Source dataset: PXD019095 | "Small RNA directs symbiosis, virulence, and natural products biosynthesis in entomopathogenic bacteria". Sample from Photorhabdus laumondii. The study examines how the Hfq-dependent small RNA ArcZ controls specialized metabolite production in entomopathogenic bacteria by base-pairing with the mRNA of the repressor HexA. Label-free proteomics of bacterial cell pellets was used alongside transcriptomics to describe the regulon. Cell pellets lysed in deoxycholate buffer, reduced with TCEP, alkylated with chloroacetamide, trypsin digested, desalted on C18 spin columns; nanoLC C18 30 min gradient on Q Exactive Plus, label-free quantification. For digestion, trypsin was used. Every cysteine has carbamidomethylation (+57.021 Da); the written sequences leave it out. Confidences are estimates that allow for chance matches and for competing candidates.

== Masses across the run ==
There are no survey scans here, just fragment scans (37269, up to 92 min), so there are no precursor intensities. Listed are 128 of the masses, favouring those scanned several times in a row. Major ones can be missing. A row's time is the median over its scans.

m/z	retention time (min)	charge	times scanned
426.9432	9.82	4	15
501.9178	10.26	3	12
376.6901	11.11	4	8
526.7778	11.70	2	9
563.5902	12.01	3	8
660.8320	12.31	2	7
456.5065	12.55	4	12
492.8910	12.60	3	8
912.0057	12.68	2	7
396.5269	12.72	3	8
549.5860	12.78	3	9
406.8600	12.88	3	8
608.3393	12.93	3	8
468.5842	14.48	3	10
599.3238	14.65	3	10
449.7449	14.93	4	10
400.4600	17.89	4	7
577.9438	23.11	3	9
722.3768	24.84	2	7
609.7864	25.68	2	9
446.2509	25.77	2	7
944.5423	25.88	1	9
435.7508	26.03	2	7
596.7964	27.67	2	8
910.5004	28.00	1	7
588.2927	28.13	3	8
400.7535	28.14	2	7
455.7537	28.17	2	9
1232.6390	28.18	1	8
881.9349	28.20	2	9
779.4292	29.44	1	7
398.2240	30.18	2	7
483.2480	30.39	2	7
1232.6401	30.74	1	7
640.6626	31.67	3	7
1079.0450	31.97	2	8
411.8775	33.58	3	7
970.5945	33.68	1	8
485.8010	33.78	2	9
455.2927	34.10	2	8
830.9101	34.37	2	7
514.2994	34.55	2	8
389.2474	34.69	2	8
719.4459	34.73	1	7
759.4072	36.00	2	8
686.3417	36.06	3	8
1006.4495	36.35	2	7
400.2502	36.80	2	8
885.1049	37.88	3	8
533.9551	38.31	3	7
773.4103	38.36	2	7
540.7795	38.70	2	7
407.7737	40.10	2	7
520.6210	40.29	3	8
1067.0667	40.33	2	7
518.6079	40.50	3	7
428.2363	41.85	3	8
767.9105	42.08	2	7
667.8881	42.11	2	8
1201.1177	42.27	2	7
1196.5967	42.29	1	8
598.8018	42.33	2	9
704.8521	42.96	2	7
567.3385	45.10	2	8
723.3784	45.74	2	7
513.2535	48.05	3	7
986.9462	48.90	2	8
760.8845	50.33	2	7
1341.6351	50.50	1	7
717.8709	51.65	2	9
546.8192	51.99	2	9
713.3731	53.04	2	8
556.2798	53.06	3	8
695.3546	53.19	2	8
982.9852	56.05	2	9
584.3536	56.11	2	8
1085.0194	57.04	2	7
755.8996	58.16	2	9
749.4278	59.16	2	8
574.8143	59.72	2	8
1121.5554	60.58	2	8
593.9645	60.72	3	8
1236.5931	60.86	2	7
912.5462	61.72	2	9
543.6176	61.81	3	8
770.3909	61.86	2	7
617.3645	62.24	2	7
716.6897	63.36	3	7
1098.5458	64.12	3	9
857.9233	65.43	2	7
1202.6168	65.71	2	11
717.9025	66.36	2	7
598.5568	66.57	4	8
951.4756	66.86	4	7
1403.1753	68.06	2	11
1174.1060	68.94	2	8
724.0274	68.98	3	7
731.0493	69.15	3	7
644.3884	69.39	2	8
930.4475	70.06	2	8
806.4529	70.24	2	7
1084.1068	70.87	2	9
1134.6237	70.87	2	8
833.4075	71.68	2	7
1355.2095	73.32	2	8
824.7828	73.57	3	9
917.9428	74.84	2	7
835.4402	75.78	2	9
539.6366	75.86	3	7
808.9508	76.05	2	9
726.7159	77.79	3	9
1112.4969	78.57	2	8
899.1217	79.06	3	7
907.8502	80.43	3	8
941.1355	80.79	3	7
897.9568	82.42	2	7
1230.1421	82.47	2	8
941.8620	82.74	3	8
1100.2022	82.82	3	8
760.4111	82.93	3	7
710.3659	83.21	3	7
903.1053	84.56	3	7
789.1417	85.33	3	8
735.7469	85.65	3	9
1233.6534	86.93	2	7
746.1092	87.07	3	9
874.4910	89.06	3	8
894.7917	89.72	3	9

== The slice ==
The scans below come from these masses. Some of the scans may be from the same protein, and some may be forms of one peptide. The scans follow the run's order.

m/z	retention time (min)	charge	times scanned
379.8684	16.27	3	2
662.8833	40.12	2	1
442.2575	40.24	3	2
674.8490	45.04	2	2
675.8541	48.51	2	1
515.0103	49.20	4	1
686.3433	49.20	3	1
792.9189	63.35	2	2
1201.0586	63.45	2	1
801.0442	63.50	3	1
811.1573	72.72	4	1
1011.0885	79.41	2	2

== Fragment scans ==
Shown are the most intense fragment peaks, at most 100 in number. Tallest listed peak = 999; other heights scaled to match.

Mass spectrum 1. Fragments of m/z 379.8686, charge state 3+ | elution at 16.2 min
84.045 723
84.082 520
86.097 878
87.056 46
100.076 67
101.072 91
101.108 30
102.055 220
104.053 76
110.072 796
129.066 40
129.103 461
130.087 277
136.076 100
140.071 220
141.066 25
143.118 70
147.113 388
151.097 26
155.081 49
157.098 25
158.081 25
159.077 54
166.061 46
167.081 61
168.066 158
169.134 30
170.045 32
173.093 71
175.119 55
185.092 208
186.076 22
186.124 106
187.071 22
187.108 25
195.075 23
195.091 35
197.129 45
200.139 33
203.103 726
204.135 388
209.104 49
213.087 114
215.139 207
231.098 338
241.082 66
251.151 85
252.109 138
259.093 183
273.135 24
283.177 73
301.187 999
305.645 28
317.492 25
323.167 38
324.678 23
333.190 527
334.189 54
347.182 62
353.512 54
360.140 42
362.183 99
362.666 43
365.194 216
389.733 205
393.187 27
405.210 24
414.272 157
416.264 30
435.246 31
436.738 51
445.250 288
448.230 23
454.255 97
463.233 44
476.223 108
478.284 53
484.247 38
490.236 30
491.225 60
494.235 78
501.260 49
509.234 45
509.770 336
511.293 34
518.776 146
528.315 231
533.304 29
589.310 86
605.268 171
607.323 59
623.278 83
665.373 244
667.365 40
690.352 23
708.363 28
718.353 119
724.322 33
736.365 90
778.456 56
Proposed peptides:
  TEEIHNLPGK - 99%
Fragment assignments: y3 (301.187); immonium L/I (86.097); immonium H (110.072); a2 (203.103); immonium E-18 (84.045); y6^2+ (333.190); immonium K-17 (84.082); y1-18 (129.103); y2 (204.135); y1 (147.113); b2 (231.098); y9-18^2+ (509.770); y8-18^2+ (445.250); y1-17 (130.087); y6 (665.373); y5 (528.315); immonium E (102.055); IHN internal (365.194); y7^2+ (389.733); EE internal (259.093); y4 (414.272); y9^2+ (518.776); HN internal (252.109); b2-18 (213.087); y2-18 (186.124); y8^2+ (454.255); IH internal (251.151); EIHN internal (494.235); y3-18 (283.177); EE-18 internal (241.082); y7 (778.456); IHNL internal (478.284); PG internal (155.081); immonium N (87.056); EEIH internal (509.234); b6^2+ (362.666); b3 (360.140); y5-17 (511.293); b6 (724.322); immonium K (101.108); b5^2+ (305.645); y3^2+ (151.097); y2-17 (187.108); y6-17^2+ (324.678)

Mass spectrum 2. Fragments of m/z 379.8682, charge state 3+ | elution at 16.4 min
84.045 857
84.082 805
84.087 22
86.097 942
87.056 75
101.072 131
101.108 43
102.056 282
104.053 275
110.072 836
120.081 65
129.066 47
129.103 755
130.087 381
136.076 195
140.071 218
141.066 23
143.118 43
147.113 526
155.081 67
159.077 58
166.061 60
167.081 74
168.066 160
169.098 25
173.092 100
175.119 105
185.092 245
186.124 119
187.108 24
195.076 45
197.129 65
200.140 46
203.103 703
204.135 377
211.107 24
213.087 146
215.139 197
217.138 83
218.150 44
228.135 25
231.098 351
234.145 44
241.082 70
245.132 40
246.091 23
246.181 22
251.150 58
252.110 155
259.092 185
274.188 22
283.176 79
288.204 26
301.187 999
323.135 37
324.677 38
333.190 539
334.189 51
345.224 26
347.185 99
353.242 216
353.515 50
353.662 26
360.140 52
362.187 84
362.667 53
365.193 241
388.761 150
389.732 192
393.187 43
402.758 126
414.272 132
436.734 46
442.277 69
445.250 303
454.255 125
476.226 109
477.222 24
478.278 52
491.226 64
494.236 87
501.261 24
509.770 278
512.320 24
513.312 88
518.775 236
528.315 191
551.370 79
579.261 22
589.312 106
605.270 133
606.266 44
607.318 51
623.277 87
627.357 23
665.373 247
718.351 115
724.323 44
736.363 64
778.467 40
Same precursor as scan 1 and at about the same time. Shared peaks include scan 1's y3, y4, y5, y6, y6^2+, y7^2+, y8^2+ and y9^2+.
Proposed peptides:
  TEEIHNLPGK - 99%
Fragment assignments: y3 (301.187); immonium L/I (86.097); immonium E-18 (84.045); immonium H (110.072); immonium K-17 (84.082); y1-18 (129.103); a2 (203.103); y6^2+ (333.190); y1 (147.113); y1-17 (130.087); y2 (204.135); b2 (231.098); y8-18^2+ (445.250); immonium E (102.056); y9-18^2+ (509.770); y6 (665.373); IHN internal (365.193); y9^2+ (518.775); y7^2+ (389.732); y5 (528.315); EE internal (259.092); HN internal (252.110); b2-18 (213.087); y4 (414.272); y8^2+ (454.255); y2-18 (186.124); EIHN internal (494.236); y3-18 (283.176); immonium N (87.056); EE-18 internal (241.082); PG internal (155.081); IH internal (251.150); b6^2+ (362.667); b3 (360.140); IHNL internal (478.278); NL-28 internal (200.140); b6 (724.323); immonium K (101.108); y6-17^2+ (324.677); b6-18^2+ (353.662); NL internal (228.135); y2-17 (187.108)

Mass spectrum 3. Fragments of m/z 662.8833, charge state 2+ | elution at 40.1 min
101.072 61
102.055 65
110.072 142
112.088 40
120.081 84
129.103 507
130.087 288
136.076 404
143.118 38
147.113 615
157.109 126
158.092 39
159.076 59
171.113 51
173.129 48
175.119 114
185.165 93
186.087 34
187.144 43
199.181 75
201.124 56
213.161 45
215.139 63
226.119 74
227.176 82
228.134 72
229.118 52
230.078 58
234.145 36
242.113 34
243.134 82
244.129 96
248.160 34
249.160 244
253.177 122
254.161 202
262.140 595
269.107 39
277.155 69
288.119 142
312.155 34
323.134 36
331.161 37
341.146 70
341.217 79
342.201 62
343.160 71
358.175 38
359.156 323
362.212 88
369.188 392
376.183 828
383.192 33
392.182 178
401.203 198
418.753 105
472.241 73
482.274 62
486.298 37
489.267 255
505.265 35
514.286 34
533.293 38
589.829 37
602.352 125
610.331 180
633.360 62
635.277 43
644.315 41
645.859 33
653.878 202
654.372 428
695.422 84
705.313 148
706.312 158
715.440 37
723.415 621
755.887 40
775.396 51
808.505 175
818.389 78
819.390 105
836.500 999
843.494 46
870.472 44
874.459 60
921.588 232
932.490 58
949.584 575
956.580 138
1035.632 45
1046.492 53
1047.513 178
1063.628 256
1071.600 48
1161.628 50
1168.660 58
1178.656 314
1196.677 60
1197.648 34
Proposed peptides:
  RPDIGALLINDK - 99%
Fragment assignments: b8 (836.500); y3 (376.183); b7 (723.415); y1 (147.113); y2 (262.140); b9 (949.584); y1-18 (129.103); precursor-17^2+ (654.372); b3 (369.188); y3-17 (359.156); b11 (1178.656); y1-17 (130.087); b10 (1063.628); y4 (489.267); a9 (921.588); precursor-18^2+ (653.878); b2 (254.161); b6 (610.331); a8 (808.505); y9 (956.580); y5 (602.352); b8^2+ (418.753); y2-18 (244.129); b7^2+ (362.212); a7 (695.422); LL internal (227.176); LIN internal (341.217); LL-28 internal (199.181); y4-17 (472.241); IN internal (228.134); IND internal (343.160); b4 (482.274); ND internal (230.078); y11 (1168.660); DI-28 internal (201.124); DI internal (229.118); IG internal (171.113); b11-17 (1161.628); y10 (1071.600); y8 (843.494); a10 (1035.632); immonium R-17 (112.088); y3-18 (358.175); IG-28 internal (143.118); b11^2+ (589.829); y6 (715.440); PDIG internal (383.192)

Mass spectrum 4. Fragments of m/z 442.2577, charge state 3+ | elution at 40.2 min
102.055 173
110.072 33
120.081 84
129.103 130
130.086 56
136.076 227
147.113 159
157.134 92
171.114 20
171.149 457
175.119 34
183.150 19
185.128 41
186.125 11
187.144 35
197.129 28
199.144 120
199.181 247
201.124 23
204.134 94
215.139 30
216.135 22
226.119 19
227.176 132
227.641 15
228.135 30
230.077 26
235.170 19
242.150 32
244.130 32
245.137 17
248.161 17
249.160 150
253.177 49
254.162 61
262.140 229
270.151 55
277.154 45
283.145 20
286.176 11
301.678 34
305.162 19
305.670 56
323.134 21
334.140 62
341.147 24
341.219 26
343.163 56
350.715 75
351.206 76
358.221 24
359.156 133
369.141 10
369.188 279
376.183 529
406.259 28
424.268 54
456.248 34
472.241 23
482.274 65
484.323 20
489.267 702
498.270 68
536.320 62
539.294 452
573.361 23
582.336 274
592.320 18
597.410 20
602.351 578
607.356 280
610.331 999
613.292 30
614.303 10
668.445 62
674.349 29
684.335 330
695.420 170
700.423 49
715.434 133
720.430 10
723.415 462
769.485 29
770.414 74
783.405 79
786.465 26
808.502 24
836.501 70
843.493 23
Same neutral mass as scan 3, in a different charge state and at about the same time. The peaks in common include that scan's b8, y1, y2, y3, y4, y5, y6 and y8.
Proposed peptides:
  RPDIGALLINDK - 99%
Fragment assignments: b6 (610.331); y4 (489.267); y5 (602.351); y3 (376.183); b7 (723.415); b5 (539.294); b3 (369.188); a6 (582.336); LL-28 internal (199.181); y2 (262.140); a7 (695.420); y1 (147.113); y6 (715.434); y3-17 (359.156); LL internal (227.176); y1-18 (129.103); AL-28 internal (157.134); b8 (836.501); b4 (482.274); b2 (254.162); b6^2+ (305.670); y1-17 (130.086); IND internal (343.163); b5^2+ (270.151); AL internal (185.128); LIND internal (456.248); y5^2+ (301.678); y2-18 (244.130); IGA internal (242.150); IN internal (228.135); y7 (786.465); ND internal (230.077); LIN internal (341.219); y6^2+ (358.221); a8 (808.502); y8 (843.493); y4-17 (472.241); IG internal (171.114); b6-18 (592.320); y4^2+ (245.137)
Probably mixed in: ITAILPVR (2+, m/z 441.79): y1 (175.119); b2 (215.139); b3 (286.176); y4 (484.323); y5 (597.410); y6 (668.445); y7 (769.485)

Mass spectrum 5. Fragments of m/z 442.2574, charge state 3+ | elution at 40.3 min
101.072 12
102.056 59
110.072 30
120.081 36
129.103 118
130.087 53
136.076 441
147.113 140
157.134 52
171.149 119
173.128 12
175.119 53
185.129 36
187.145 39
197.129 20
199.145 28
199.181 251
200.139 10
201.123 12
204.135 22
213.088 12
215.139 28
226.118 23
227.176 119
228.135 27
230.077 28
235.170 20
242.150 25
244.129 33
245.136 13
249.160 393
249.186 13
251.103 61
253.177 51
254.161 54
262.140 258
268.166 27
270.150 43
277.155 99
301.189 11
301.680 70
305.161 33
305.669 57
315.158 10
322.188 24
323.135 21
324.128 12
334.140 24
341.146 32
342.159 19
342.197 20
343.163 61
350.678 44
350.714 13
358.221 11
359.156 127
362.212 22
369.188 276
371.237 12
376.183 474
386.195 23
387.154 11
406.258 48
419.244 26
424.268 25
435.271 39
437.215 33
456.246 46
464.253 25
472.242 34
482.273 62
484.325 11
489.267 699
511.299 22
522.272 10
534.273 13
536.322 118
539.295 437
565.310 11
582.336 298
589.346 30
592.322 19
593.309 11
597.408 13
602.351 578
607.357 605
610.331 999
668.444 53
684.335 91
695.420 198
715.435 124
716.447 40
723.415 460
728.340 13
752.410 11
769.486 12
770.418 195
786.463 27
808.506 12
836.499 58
Same precursor as scan 4 and at about the same time. Recurring here: scan 4's y2, y3, y4, y4^2+, y5, y5^2+, y6 and y6^2+.
Proposed peptides:
  RPDIGALLINDK - 99%
Fragment assignments: b6 (610.331); y4 (489.267); y5 (602.351); y3 (376.183); b7 (723.415); b5 (539.295); a6 (582.336); b3 (369.188); y2 (262.140); LL-28 internal (199.181); a7 (695.420); y1 (147.113); y3-17 (359.156); y6 (715.435); LL internal (227.176); y1-18 (129.103); y5^2+ (301.680); b4 (482.273); IND internal (343.163); b8 (836.499); b6^2+ (305.669); b2 (254.161); y1-17 (130.087); AL-28 internal (157.134); LIND internal (456.246); b5^2+ (270.150); y6 isotope (716.447); AL internal (185.129); y4-17 (472.242); y2-18 (244.129); ND internal (230.077); IN internal (228.135); IGA internal (242.150); b7^2+ (362.212); a5 (511.299); b6-18 (592.322); y4^2+ (245.136); a8 (808.506); PD internal (213.088); b6-17 (593.309); y6^2+ (358.221); IN-28 internal (200.139); b5-17 (522.272)
Probably mixed in: ITAILPVR (2+, m/z 441.79): y1 (175.119); b2 (215.139); y3 (371.237); y4 (484.325); y5 (597.408); y6 (668.444); y7 (769.486)

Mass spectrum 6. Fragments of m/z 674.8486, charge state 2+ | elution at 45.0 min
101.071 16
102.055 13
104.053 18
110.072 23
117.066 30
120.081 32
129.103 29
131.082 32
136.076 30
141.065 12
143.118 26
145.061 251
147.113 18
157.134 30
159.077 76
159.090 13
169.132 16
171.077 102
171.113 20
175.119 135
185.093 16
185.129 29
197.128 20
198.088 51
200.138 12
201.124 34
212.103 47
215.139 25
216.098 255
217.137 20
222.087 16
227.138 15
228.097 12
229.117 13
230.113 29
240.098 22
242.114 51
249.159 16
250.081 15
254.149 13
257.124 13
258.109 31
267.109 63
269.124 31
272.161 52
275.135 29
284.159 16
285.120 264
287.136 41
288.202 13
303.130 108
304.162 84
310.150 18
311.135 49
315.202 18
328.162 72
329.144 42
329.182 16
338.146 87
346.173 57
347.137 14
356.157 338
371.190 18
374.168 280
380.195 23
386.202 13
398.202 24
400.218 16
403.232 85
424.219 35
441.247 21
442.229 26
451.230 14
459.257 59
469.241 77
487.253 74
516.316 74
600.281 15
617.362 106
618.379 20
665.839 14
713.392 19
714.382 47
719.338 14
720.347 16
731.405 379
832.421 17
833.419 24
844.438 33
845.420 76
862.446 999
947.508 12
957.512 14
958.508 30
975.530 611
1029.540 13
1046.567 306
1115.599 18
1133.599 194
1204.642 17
Proposed peptides:
  SGASAIMNTLVER - 99%
Fragment assignments: y7 (862.446); y8 (975.530); y6 (731.405); b5-18 (356.157); y9 (1046.567); b5 (374.168); b4-18 (285.120); b3 (216.098); b2 (145.061); y10 (1133.599); y1 (175.119); b4 (303.130); y5 (617.362); y3 (403.232); y2 (304.162); b6-18 (469.241); AS internal (159.077); y7-17 (845.420); b6 (487.253); y4 (516.316); a6 (459.257); a5 (346.173); SAI internal (272.161); b3-18 (198.088); y6-17 (714.382); ASA-18 internal (212.103); y2-17 (287.136); VE-28 internal (201.124); y7-18 (844.438); AS-28 internal (131.082); AI-28 internal (157.134); y8-17 (958.508); a2 (117.066); AI internal (185.129); a4 (275.135); ASA internal (230.113); TL internal (215.139); TL-18 internal (197.128); y6-18 (713.392); immonium M (104.053); y10-18 (1115.599); y11 (1204.642); NTL internal (329.182); b7-18 (600.281); MNT internal (347.137); precursor-18^2+ (665.839); y8-18 (957.512); SAI-18 internal (254.149); y9-17 (1029.540); VE internal (229.117); immonium E (102.055); y3-17 (386.202); AS-18 internal (141.065)

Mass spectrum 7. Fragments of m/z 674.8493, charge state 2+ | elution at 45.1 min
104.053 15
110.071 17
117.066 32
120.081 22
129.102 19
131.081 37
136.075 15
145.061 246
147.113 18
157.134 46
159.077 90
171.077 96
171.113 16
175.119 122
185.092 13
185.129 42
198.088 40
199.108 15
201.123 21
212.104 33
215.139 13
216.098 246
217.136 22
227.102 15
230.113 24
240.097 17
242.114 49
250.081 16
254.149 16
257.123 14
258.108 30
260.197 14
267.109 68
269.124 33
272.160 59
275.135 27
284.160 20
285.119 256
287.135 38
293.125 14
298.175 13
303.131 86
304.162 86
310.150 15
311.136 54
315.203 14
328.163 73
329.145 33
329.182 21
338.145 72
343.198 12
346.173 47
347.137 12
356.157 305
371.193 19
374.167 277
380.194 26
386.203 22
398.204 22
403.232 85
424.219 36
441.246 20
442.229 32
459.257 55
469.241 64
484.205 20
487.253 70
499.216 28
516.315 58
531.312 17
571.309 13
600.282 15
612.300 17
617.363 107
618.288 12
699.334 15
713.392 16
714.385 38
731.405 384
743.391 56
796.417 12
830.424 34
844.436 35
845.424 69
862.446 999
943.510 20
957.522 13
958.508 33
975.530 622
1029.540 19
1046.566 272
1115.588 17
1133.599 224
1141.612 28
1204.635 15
Same precursor as scan 6 and at about the same time. Recurring here: that scan's y4, y5, y6, y7, y8, y9, y10 and y11.
Proposed peptides:
  SGASAIMNTLVER - 99%
Fragment assignments: y7 (862.446); y8 (975.530); y6 (731.405); b5-18 (356.157); b5 (374.167); y9 (1046.566); b4-18 (285.119); b2 (145.061); b3 (216.098); y10 (1133.599); y1 (175.119); y5 (617.363); AS internal (159.077); b4 (303.131); y2 (304.162); y3 (403.232); b6 (487.253); y7-17 (845.424); b6-18 (469.241); SAI internal (272.160); y4 (516.315); a6 (459.257); a5 (346.173); AI-28 internal (157.134); AI internal (185.129); b3-18 (198.088); y2-17 (287.135); y6-17 (714.385); AS-28 internal (131.081); y7-18 (844.436); y8-17 (958.508); ASA-18 internal (212.104); a2 (117.066); a4 (275.135); ASA internal (230.113); y3-17 (386.203); NTL internal (329.182); y9-17 (1029.540); y10-18 (1115.588); y6-18 (713.392); SAI-18 internal (254.149); immonium M (104.053); y11 (1204.635); b7-18 (600.282); TL internal (215.139); y8-18 (957.522); ASAI internal (343.198); MNT internal (347.137); b7 (618.288)

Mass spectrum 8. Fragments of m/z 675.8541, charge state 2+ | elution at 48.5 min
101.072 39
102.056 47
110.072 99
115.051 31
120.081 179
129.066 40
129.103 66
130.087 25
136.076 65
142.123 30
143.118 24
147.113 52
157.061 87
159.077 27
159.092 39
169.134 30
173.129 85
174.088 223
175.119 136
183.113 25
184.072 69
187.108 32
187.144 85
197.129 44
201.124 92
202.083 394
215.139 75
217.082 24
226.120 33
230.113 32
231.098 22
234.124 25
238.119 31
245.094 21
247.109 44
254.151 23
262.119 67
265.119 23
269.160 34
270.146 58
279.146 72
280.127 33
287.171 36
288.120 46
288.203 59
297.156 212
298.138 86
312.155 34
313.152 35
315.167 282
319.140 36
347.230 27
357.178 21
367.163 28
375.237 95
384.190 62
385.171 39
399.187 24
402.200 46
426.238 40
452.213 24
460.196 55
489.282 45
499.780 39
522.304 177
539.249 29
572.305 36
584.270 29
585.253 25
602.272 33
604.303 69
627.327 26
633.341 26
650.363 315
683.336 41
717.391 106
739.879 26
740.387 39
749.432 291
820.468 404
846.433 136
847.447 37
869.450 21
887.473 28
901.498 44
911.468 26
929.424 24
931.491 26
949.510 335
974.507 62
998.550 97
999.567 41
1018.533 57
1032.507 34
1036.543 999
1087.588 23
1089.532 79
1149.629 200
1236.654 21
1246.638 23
Proposed peptides:
  NSLSEAVQFSLR - 99%
Fragment assignments: y9 (1036.543); y7 (820.468); b2 (202.083); y8 (949.510); y5 (650.363); y6 (749.432); b3 (315.167); a2 (174.088); b3-18 (297.156); y10 (1149.629); immonium F (120.081); y4 (522.304); y1 (175.119); y3 (375.237); SL internal (201.124); b3-17 (298.138); SL-28 internal (173.129); b2-18 (184.072); b4-18 (384.190); y2 (288.203); y9-18 (1018.533); immonium E (102.056); SEA internal (288.120); b4 (402.200); b7-18 (683.336); b4-17 (385.171); immonium Q (101.072); a3 (287.171); b6-18 (584.270); y5-17 (633.341); SL-18 internal (183.113); b6-17 (585.253); SE internal (217.082); y11 (1236.654)

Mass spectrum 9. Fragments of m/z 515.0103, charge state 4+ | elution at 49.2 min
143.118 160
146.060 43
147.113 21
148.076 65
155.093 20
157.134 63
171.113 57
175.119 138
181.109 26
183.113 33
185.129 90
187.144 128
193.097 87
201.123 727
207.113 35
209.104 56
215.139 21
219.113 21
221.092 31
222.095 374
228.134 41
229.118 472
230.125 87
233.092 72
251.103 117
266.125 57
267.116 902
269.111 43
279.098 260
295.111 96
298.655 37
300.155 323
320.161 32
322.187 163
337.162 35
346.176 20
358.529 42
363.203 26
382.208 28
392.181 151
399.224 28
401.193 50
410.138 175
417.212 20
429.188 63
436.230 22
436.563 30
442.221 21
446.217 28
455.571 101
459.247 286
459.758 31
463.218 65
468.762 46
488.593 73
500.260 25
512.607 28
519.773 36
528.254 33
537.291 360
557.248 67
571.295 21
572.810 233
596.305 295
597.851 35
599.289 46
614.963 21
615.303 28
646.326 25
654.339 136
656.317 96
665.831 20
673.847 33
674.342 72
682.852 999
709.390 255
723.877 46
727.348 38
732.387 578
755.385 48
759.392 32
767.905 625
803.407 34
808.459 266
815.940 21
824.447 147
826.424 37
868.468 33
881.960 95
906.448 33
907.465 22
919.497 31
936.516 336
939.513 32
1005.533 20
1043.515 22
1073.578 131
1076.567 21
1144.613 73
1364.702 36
Proposed peptides:
  MYDLAVGYAHQVLHHFR - 99%
Fragment assignments: y11^2+ (682.852); a2 (267.116); DL-28 internal (201.123); y13^2+ (767.905); y12^2+ (732.387); DL internal (229.118); y8^2+ (537.291); y7 (936.516); DLA internal (300.155); y4 (596.305); y3 (459.247); y6 (808.459); YD internal (279.098); y5 (709.390); y9^2+ (572.810); b3 (410.138); y2 (322.187); AV-28 internal (143.118); YDL internal (392.181); y14^2+ (824.447); y1 (175.119); y10^2+ (654.339); y8 (1073.578); YD-28 internal (251.103); y11^3+ (455.571); b2 (295.111); y15^2+ (881.960); LA internal (185.129); GY-28 internal (193.097); y3^2+ (230.125); y9 (1144.613); y12^3+ (488.593); y11-17^2+ (674.342); YDLA internal (463.218); GYAH internal (429.188); LA-28 internal (157.134); AV internal (171.113); HQ internal (266.125); AH internal (209.104); y12-17^2+ (723.877); y7^2+ (468.762); y8^3+ (358.529); QV internal (228.134); y4^2+ (298.655); y11 (1364.702); AHQ internal (337.162); VGY internal (320.161); y13-17^2+ (759.392); y7-17 (919.497); GY internal (221.092); y10^3+ (436.563); y9^3+ (382.208); DLAV internal (399.224); AH-28 internal (181.109); AHQV internal (436.230); y3-17 (442.221); y14-17^2+ (815.940)

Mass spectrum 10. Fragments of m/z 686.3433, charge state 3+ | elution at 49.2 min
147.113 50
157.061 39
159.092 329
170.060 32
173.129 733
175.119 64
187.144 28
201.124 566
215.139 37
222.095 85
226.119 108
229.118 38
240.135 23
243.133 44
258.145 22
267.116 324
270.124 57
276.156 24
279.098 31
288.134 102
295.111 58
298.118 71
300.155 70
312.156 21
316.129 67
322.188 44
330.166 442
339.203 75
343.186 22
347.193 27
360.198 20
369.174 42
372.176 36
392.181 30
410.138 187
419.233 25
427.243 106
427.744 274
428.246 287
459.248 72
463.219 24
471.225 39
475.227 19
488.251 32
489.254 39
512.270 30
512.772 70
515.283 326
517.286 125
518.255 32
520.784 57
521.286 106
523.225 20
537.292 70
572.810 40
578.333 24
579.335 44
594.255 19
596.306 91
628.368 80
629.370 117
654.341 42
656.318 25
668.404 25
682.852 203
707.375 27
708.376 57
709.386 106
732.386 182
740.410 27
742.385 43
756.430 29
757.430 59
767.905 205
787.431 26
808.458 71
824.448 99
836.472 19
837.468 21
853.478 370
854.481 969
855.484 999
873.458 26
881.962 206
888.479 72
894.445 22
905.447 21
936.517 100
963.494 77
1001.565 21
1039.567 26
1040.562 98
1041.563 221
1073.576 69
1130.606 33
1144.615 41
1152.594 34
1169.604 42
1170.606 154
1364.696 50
The same neutral mass as scan 9, at another charge and at about the same time. Shared peaks include that scan's y9^2+, y10^2+, y11, y11^2+, y12^2+, y13^2+, y14^2+ and y15^2+.
Proposed peptides:
  MYDLAVGYAHQVLHHFR - 99%
Fragment assignments: a2 (267.116); y15^2+ (881.962); y13^2+ (767.905); y11^2+ (682.852); b3 (410.138); y12^2+ (732.386); y5 (709.386); y7 (936.517); y14^2+ (824.448); y4 (596.306); y16^2+ (963.494); y3 (459.248); y6 (808.458); DLA internal (300.155); y8^2+ (537.292); y8 (1073.576); y1 (175.119); b2 (295.111); y11 (1364.696); y2 (322.188); y10^2+ (654.341); y9 (1144.615); y9^2+ (572.810); YDL internal (392.181); YDLA internal (463.219); b4 (523.225); b5 (594.255)
Probably mixed in: SIEWPQLPAAEK (2+, m/z 684.86): y1 (147.113); b2 (201.124); y2 (276.156); b3 (330.166); y3 (347.193); y5 (515.283); y6 (628.368); y7 (756.430); y8 (853.478); y9 (1039.567)

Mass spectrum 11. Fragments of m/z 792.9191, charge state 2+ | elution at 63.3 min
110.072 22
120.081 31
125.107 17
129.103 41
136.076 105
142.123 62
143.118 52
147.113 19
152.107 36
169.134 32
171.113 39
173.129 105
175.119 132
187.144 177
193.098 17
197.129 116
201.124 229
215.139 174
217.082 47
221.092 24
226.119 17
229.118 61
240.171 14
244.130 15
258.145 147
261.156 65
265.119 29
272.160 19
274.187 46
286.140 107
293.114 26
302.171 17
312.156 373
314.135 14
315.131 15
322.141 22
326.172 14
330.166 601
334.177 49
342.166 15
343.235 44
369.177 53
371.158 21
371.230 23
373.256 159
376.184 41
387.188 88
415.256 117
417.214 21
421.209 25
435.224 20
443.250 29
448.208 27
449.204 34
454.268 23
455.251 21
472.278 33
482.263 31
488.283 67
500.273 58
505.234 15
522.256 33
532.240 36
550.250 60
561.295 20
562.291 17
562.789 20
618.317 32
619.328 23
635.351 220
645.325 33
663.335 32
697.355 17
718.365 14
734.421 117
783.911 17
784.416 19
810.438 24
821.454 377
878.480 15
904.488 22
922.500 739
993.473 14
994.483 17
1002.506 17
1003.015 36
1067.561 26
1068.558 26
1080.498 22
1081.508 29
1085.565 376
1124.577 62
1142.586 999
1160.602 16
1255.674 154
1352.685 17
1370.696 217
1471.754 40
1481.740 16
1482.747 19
Proposed peptides:
  LTDLGYTSVFDVVR - 99%
Fragment assignments: y10 (1142.586); y8 (922.500); b3 (330.166); y7 (821.454); y9 (1085.565); b3-18 (312.156); DL-28 internal (201.124); y5 (635.351); y12 (1370.696); a2 (187.144); b2 (215.139); y3 (373.256); y11 (1255.674); y1 (175.119); y6 (734.421); a4 (415.256); b2-18 (197.129); DLG internal (286.140); immonium Y (136.076); TDLG internal (387.188); y4 (488.283); y10-18 (1124.577); DL internal (229.118); b5 (500.273); LG-28 internal (143.118); LGY internal (334.177); TD internal (217.082); y2 (274.187); y13 (1471.754); LG internal (171.113); DLGY internal (449.204); a5 (472.278); b6-18 (645.325); b6 (663.335); immonium F (120.081); b5-18 (482.263); b4 (443.250); YT internal (265.119); y9-18 isotope (1068.558); y9-18 (1067.561); GY internal (221.092); y11-18^2+ (619.328); GYT internal (322.141); y8-18 (904.488); LGYT internal (435.224); y10-18^2+ (562.789); precursor-18^2+ isotope (784.416); precursor-18^2+ (783.911); GY-28 internal (193.098); y12-18 (1352.685); a3 (302.171)

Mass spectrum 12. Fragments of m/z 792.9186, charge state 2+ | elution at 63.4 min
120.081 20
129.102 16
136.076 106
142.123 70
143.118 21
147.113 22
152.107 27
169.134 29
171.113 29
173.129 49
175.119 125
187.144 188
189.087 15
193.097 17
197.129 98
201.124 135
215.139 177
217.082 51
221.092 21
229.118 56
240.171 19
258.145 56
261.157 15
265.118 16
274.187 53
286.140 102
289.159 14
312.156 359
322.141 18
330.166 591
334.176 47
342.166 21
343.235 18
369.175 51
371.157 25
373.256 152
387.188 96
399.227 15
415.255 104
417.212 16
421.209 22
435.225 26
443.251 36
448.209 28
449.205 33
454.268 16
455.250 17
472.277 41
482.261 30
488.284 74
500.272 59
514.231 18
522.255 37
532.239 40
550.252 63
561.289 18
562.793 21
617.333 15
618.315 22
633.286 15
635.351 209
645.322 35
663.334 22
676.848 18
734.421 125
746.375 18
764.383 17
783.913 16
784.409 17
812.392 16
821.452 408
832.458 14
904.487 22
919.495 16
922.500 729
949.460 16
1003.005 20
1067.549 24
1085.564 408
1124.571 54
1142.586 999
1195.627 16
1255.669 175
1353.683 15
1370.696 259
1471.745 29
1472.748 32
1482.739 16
The same precursor as scan 11 and at about the same time. Recurring here: scan 11's y6, y7, y8, y9, y10, y11, y12 and y13.
Proposed peptides:
  LTDLGYTSVFDVVR - 99%
Fragment assignments: y10 (1142.586); y8 (922.500); b3 (330.166); y9 (1085.564); y7 (821.452); b3-18 (312.156); y12 (1370.696); y5 (635.351); a2 (187.144); b2 (215.139); y11 (1255.669); y3 (373.256); DL-28 internal (201.124); y6 (734.421); y1 (175.119); immonium Y (136.076); a4 (415.255); DLG internal (286.140); b2-18 (197.129); TDLG internal (387.188); y4 (488.284); b5 (500.272); DL internal (229.118); y10-18 (1124.571); y2 (274.187); TD internal (217.082); LGY internal (334.176); a5 (472.277); b4 (443.251); b6-18 (645.322); DLGY internal (449.205); y13 isotope (1472.748); b5-18 (482.261); LG internal (171.113); y13 (1471.745); LGYT internal (435.225); y9-18 (1067.549); b6 (663.334); y8-18 (904.487); GY internal (221.092); LG-28 internal (143.118); y10-18^2+ (562.793); immonium F (120.081); GYT internal (322.141); y12-18^2+ (676.848); b7-18 (746.375); b7 (764.383); GY-28 internal (193.097); precursor-17^2+ (784.409); YT internal (265.118); precursor-18^2+ (783.913); TS internal (189.087)

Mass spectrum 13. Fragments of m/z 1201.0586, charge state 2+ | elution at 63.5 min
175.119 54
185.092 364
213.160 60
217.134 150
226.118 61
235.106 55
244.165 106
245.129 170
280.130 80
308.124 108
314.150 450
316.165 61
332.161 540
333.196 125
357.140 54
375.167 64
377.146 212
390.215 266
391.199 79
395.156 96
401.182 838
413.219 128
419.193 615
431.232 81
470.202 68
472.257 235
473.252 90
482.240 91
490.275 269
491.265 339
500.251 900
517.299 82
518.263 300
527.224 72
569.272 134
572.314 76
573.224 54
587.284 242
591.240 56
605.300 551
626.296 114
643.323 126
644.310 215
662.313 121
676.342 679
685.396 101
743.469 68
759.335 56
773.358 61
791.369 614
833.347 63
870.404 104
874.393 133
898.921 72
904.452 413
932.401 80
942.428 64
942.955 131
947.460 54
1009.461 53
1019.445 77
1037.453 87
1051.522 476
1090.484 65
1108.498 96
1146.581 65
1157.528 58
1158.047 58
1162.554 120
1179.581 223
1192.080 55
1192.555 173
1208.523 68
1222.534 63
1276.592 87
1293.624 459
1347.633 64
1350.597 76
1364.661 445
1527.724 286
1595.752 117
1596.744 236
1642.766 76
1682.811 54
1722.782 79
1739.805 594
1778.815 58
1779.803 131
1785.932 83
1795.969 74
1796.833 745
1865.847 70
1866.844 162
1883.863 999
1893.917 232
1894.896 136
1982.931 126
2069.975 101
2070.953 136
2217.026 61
Proposed peptides:
  SPFSVSGPDYANQFLDANTGWK - 99%
Fragment assignments: y17 (1883.863); b5-18 (500.251); b4-18 (401.182); b17 (1796.833); y6 (676.342); b4 (419.193); y7 (791.369); y15 (1739.805); b6 (605.300); b3 (332.161); y9 (1051.522); y11 (1293.624); b3-18 (314.150); y12 (1364.661); y8 (904.452); b2 (185.092); y4 (491.265); b5 (518.263); y13 (1527.724); y3 (390.215); b6-18 (587.284); y10 (1179.581); b7-18 (644.310); precursor-17^2+ (1192.555); PF internal (245.129); y17-17 (1866.844); PF-28 internal (217.134); y19 isotope (2070.953); b9 (874.393); b17-17 (1779.803); y18 (1982.931); y2 (333.196); b7 (662.313); y10-17 (1162.554); y15^2+ (870.404); y19 (2069.975); b11 (1108.498); y4-18 (473.252); b10 (1037.453); y11-17 (1276.592); PFSV internal (431.232); y15-17 (1722.782); a4 (391.199); b10-18 (1019.445); b13 (1350.597); y14 (1642.766); y16^2+ (898.921); y17-18 (1865.847); b11-18 (1090.484); y17^2+ (942.428); y12-17 (1347.633); b12 (1222.534); y20 (2217.026); y7-18 (773.358); y2-17 (316.165); b17-18 (1778.815); y21^2+ isotope (1158.047); y21^2+ (1157.528); FS internal (235.106); SGPD internal (357.140); a10 (1009.461)

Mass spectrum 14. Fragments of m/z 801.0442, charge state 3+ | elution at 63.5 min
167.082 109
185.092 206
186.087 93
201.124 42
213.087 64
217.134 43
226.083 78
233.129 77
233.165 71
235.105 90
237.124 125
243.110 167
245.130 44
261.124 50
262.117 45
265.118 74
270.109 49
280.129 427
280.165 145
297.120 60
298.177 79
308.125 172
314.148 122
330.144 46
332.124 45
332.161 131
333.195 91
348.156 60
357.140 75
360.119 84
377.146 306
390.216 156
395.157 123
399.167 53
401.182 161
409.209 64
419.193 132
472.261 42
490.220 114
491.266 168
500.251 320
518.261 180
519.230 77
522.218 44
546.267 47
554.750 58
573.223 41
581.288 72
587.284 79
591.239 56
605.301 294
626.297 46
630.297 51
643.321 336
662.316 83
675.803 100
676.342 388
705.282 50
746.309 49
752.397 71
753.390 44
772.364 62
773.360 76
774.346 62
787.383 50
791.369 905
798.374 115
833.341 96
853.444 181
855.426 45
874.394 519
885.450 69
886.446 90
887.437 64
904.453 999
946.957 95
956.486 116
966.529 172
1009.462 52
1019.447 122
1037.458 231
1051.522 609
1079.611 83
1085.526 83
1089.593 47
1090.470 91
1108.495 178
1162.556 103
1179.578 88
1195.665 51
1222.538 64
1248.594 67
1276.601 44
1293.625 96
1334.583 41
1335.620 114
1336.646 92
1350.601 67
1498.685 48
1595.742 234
Same neutral mass as scan 13, at another charge and at about the same time. Shared peaks include scan 13's y3, y4, y6, y7, y8, y9, y10 and y11.
Proposed peptides:
  SPFSVSGPDYANQFLDANTGWK - 99%
Fragment assignments: y8 (904.453); y7 (791.369); y9 (1051.522); b9 (874.394); y6 (676.342); b5-18 (500.251); b10 (1037.458); b2 (185.092); b5 (518.261); b11 (1108.495); y4 (491.266); NQ internal (243.110); b4-18 (401.182); y3 (390.216); b4 (419.193); b3 (332.161); b3-18 (314.148); b10-18 (1019.447); b2-18 (167.082); y10-17 (1162.556); y11 (1293.625); AN internal (186.087); y2 (333.195); y8-18 (886.446); FS internal (235.105); y10 (1179.578); b7 (662.316); b6-18 (587.284); y7-18 (773.360); SGPD internal (357.140); y10-18^2+ (581.288); b13 (1350.601); PD internal (213.087); b12 (1222.538); y8-18 isotope (887.437); y7-17 (774.346); a10 (1009.462); GPD internal (270.109); PF internal (245.130); y11-17 (1276.601); PF-28 internal (217.134)

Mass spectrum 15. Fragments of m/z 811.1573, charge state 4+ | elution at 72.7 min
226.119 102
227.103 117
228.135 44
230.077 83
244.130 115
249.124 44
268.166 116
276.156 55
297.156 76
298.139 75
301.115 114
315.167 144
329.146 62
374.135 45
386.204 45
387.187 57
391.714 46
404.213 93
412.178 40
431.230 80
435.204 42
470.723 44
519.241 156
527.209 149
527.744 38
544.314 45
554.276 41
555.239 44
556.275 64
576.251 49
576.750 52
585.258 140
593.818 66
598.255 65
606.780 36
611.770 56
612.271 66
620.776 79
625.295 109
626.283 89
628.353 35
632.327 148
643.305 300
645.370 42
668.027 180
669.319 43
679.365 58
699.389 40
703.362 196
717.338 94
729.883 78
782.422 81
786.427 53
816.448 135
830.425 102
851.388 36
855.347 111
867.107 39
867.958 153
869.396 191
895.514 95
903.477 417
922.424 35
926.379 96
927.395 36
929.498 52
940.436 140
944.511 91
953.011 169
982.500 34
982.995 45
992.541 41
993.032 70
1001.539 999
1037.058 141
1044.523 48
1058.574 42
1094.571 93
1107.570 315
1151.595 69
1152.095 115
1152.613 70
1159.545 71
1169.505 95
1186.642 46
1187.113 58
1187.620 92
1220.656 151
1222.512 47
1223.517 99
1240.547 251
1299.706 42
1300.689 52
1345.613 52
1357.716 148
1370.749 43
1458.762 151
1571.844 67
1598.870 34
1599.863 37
Proposed peptides:
  DKAPSGSPEANDAPVAYLTHIYQLALDQEK - 99%
Fragment assignments: y17^2+ (1001.539); y15^2+ (903.477); y9 (1107.570); b7 (643.305); b13 (1240.547); y6 (703.362); b9 (869.396); y17^3+ (668.027); y16^2+ (953.011); y4 (519.241); y14^2+ (867.958); y12 (1458.762); y10 (1220.656); PEAND internal (527.209); y5 (632.327); y11 (1357.716); b3 (315.167); y18^2+ (1037.058); b10 (940.436); b12^2+ (585.258); y7 (816.448); b2-17 (227.103); APV internal (268.166); y20^2+ isotope (1152.095); b2 (244.130); AND internal (301.115); b7-18 (625.295); b2-18 (226.119); b13-17 (1223.517); b12 (1169.505); y3 (404.213); y19^2+ (1094.571); y21^2+ isotope (1187.620); y8 (944.511); b7-17 (626.283); ND internal (230.077); PVAY internal (431.230); b13^2+ (620.776); y12^2+ (729.883); b3-18 (297.156); b3-17 (298.139); y20^2+ 2nd isotope (1152.613); y17-17^2+ (993.032); y20^2+ (1151.595); y13 (1571.844); b13-18^2+ isotope (612.271); PEANDA internal (598.255); b6 (556.275); PSGS internal (329.146); y11^2+ (679.365); y21^2+ (1187.113); y3-17 (387.187); b13-18^2+ (611.770); y2 (276.156); y13^2+ (786.427); b12-17^2+ (576.750); b12-18^2+ (576.251); y3-18 (386.204); PVAYL internal (544.314); PSGSPE internal (555.239); b10^2+ (470.723); b9^2+ (435.204); PVAYLT internal (645.370); y17-18^2+ (992.541); PEAN internal (412.178); y23^3+ (867.107); b11^2+ (527.744); b9-18 (851.388); b10-18 (922.424)

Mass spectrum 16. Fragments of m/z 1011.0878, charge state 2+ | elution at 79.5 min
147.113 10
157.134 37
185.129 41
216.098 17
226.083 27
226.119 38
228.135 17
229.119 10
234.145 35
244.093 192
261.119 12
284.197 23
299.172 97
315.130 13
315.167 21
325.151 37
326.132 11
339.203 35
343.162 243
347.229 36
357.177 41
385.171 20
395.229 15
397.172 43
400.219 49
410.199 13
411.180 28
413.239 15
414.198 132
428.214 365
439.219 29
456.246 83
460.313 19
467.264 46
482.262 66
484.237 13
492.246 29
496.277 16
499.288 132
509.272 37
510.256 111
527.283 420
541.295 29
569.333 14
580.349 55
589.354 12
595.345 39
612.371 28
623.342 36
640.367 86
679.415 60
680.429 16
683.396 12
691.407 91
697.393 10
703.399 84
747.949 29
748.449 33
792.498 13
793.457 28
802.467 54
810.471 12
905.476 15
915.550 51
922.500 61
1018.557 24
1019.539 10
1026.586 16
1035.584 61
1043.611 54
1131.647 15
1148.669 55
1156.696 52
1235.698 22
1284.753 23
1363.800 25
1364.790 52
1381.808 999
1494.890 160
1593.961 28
Proposed peptides:
  AINEVIPQLQLVNEILSK - 99%
Fragment assignments: y12 (1381.808); b5 (527.283); b4 (428.214); NEV internal (343.162); NE internal (244.093); y13 (1494.890); a5 (499.288); b5-17 (510.256); b3 (299.172); y12^2+ (691.407); b6 (640.367); y6 (703.399); INEV internal (456.246); PQLQLV internal (679.415); PQLQL internal (580.349); y7 (802.467); y9 (1043.611); y12-17 (1364.790); y10 (1156.696); y8 (915.550); a4 (400.219); PQLQ internal (467.264); b2 (185.129); INE internal (357.177); PQ internal (226.119); NEV-18 internal (325.151); b5-18 (509.272); a2 (157.134); y3 (347.229); b6-17 (623.342); y2 (234.145); IPQ internal (339.203); y13^2+ isotope (748.449); y13^2+ (747.949); a6 (612.371); y14 (1593.961); NE-18 internal (226.083); y12-18 (1363.800); y11 (1284.753); y4 (460.313); IN internal (228.135); NE-28 internal (216.098); PQLQLV internal isotope (680.429); y9-17 (1026.586); b4-18 (410.199); y5 (589.354); EV internal (229.119); y1 (147.113)

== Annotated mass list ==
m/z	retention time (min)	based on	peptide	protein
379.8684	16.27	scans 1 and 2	TEEIHNLPGK	Virulence plasmid A protein (A0A6L9JSS2)
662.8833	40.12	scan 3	RPDIGALLINDK	Virulence plasmid A protein (A0A6L9JSS2)
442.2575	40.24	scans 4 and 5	RPDIGALLINDK	Virulence plasmid A protein (A0A6L9JSS2)
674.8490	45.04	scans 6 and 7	SGASAIMNTLVER	Virulence plasmid A protein (A0A6L9JSS2)
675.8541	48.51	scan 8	NSLSEAVQFSLR	Virulence plasmid A protein (A0A6L9JSS2)
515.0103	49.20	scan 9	MYDLAVGYAHQVLHHFR	Virulence plasmid A protein (A0A6L9JSS2)
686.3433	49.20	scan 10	MYDLAVGYAHQVLHHFR	Virulence plasmid A protein (A0A6L9JSS2)
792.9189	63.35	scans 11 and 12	LTDLGYTSVFDVVR	Virulence plasmid A protein (A0A6L9JSS2)
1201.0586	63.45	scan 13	SPFSVSGPDYANQFLDANTGWK	Virulence plasmid A protein (A0A6L9JSS2)
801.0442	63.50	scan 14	SPFSVSGPDYANQFLDANTGWK	Virulence plasmid A protein (A0A6L9JSS2)
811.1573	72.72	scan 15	DKAPSGSPEANDAPVAYLTHIYQLALDQEK	Virulence plasmid A protein (A0A6L9JSS2)
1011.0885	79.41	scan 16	AINEVIPQLQLVNEILSK	Virulence plasmid A protein (A0A6L9JSS2)

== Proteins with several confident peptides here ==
- Scans 1, 2, 3, 4, 5, 6, 7, 8, 9, 10, 11, 12, 13, 14, 15 and 16: 9 peptides of Virulence plasmid A protein (GPY51_13260, A0A6L9JSS2). These scans cover residues 12-35, 56-72 and 74-180 of its 966 residues.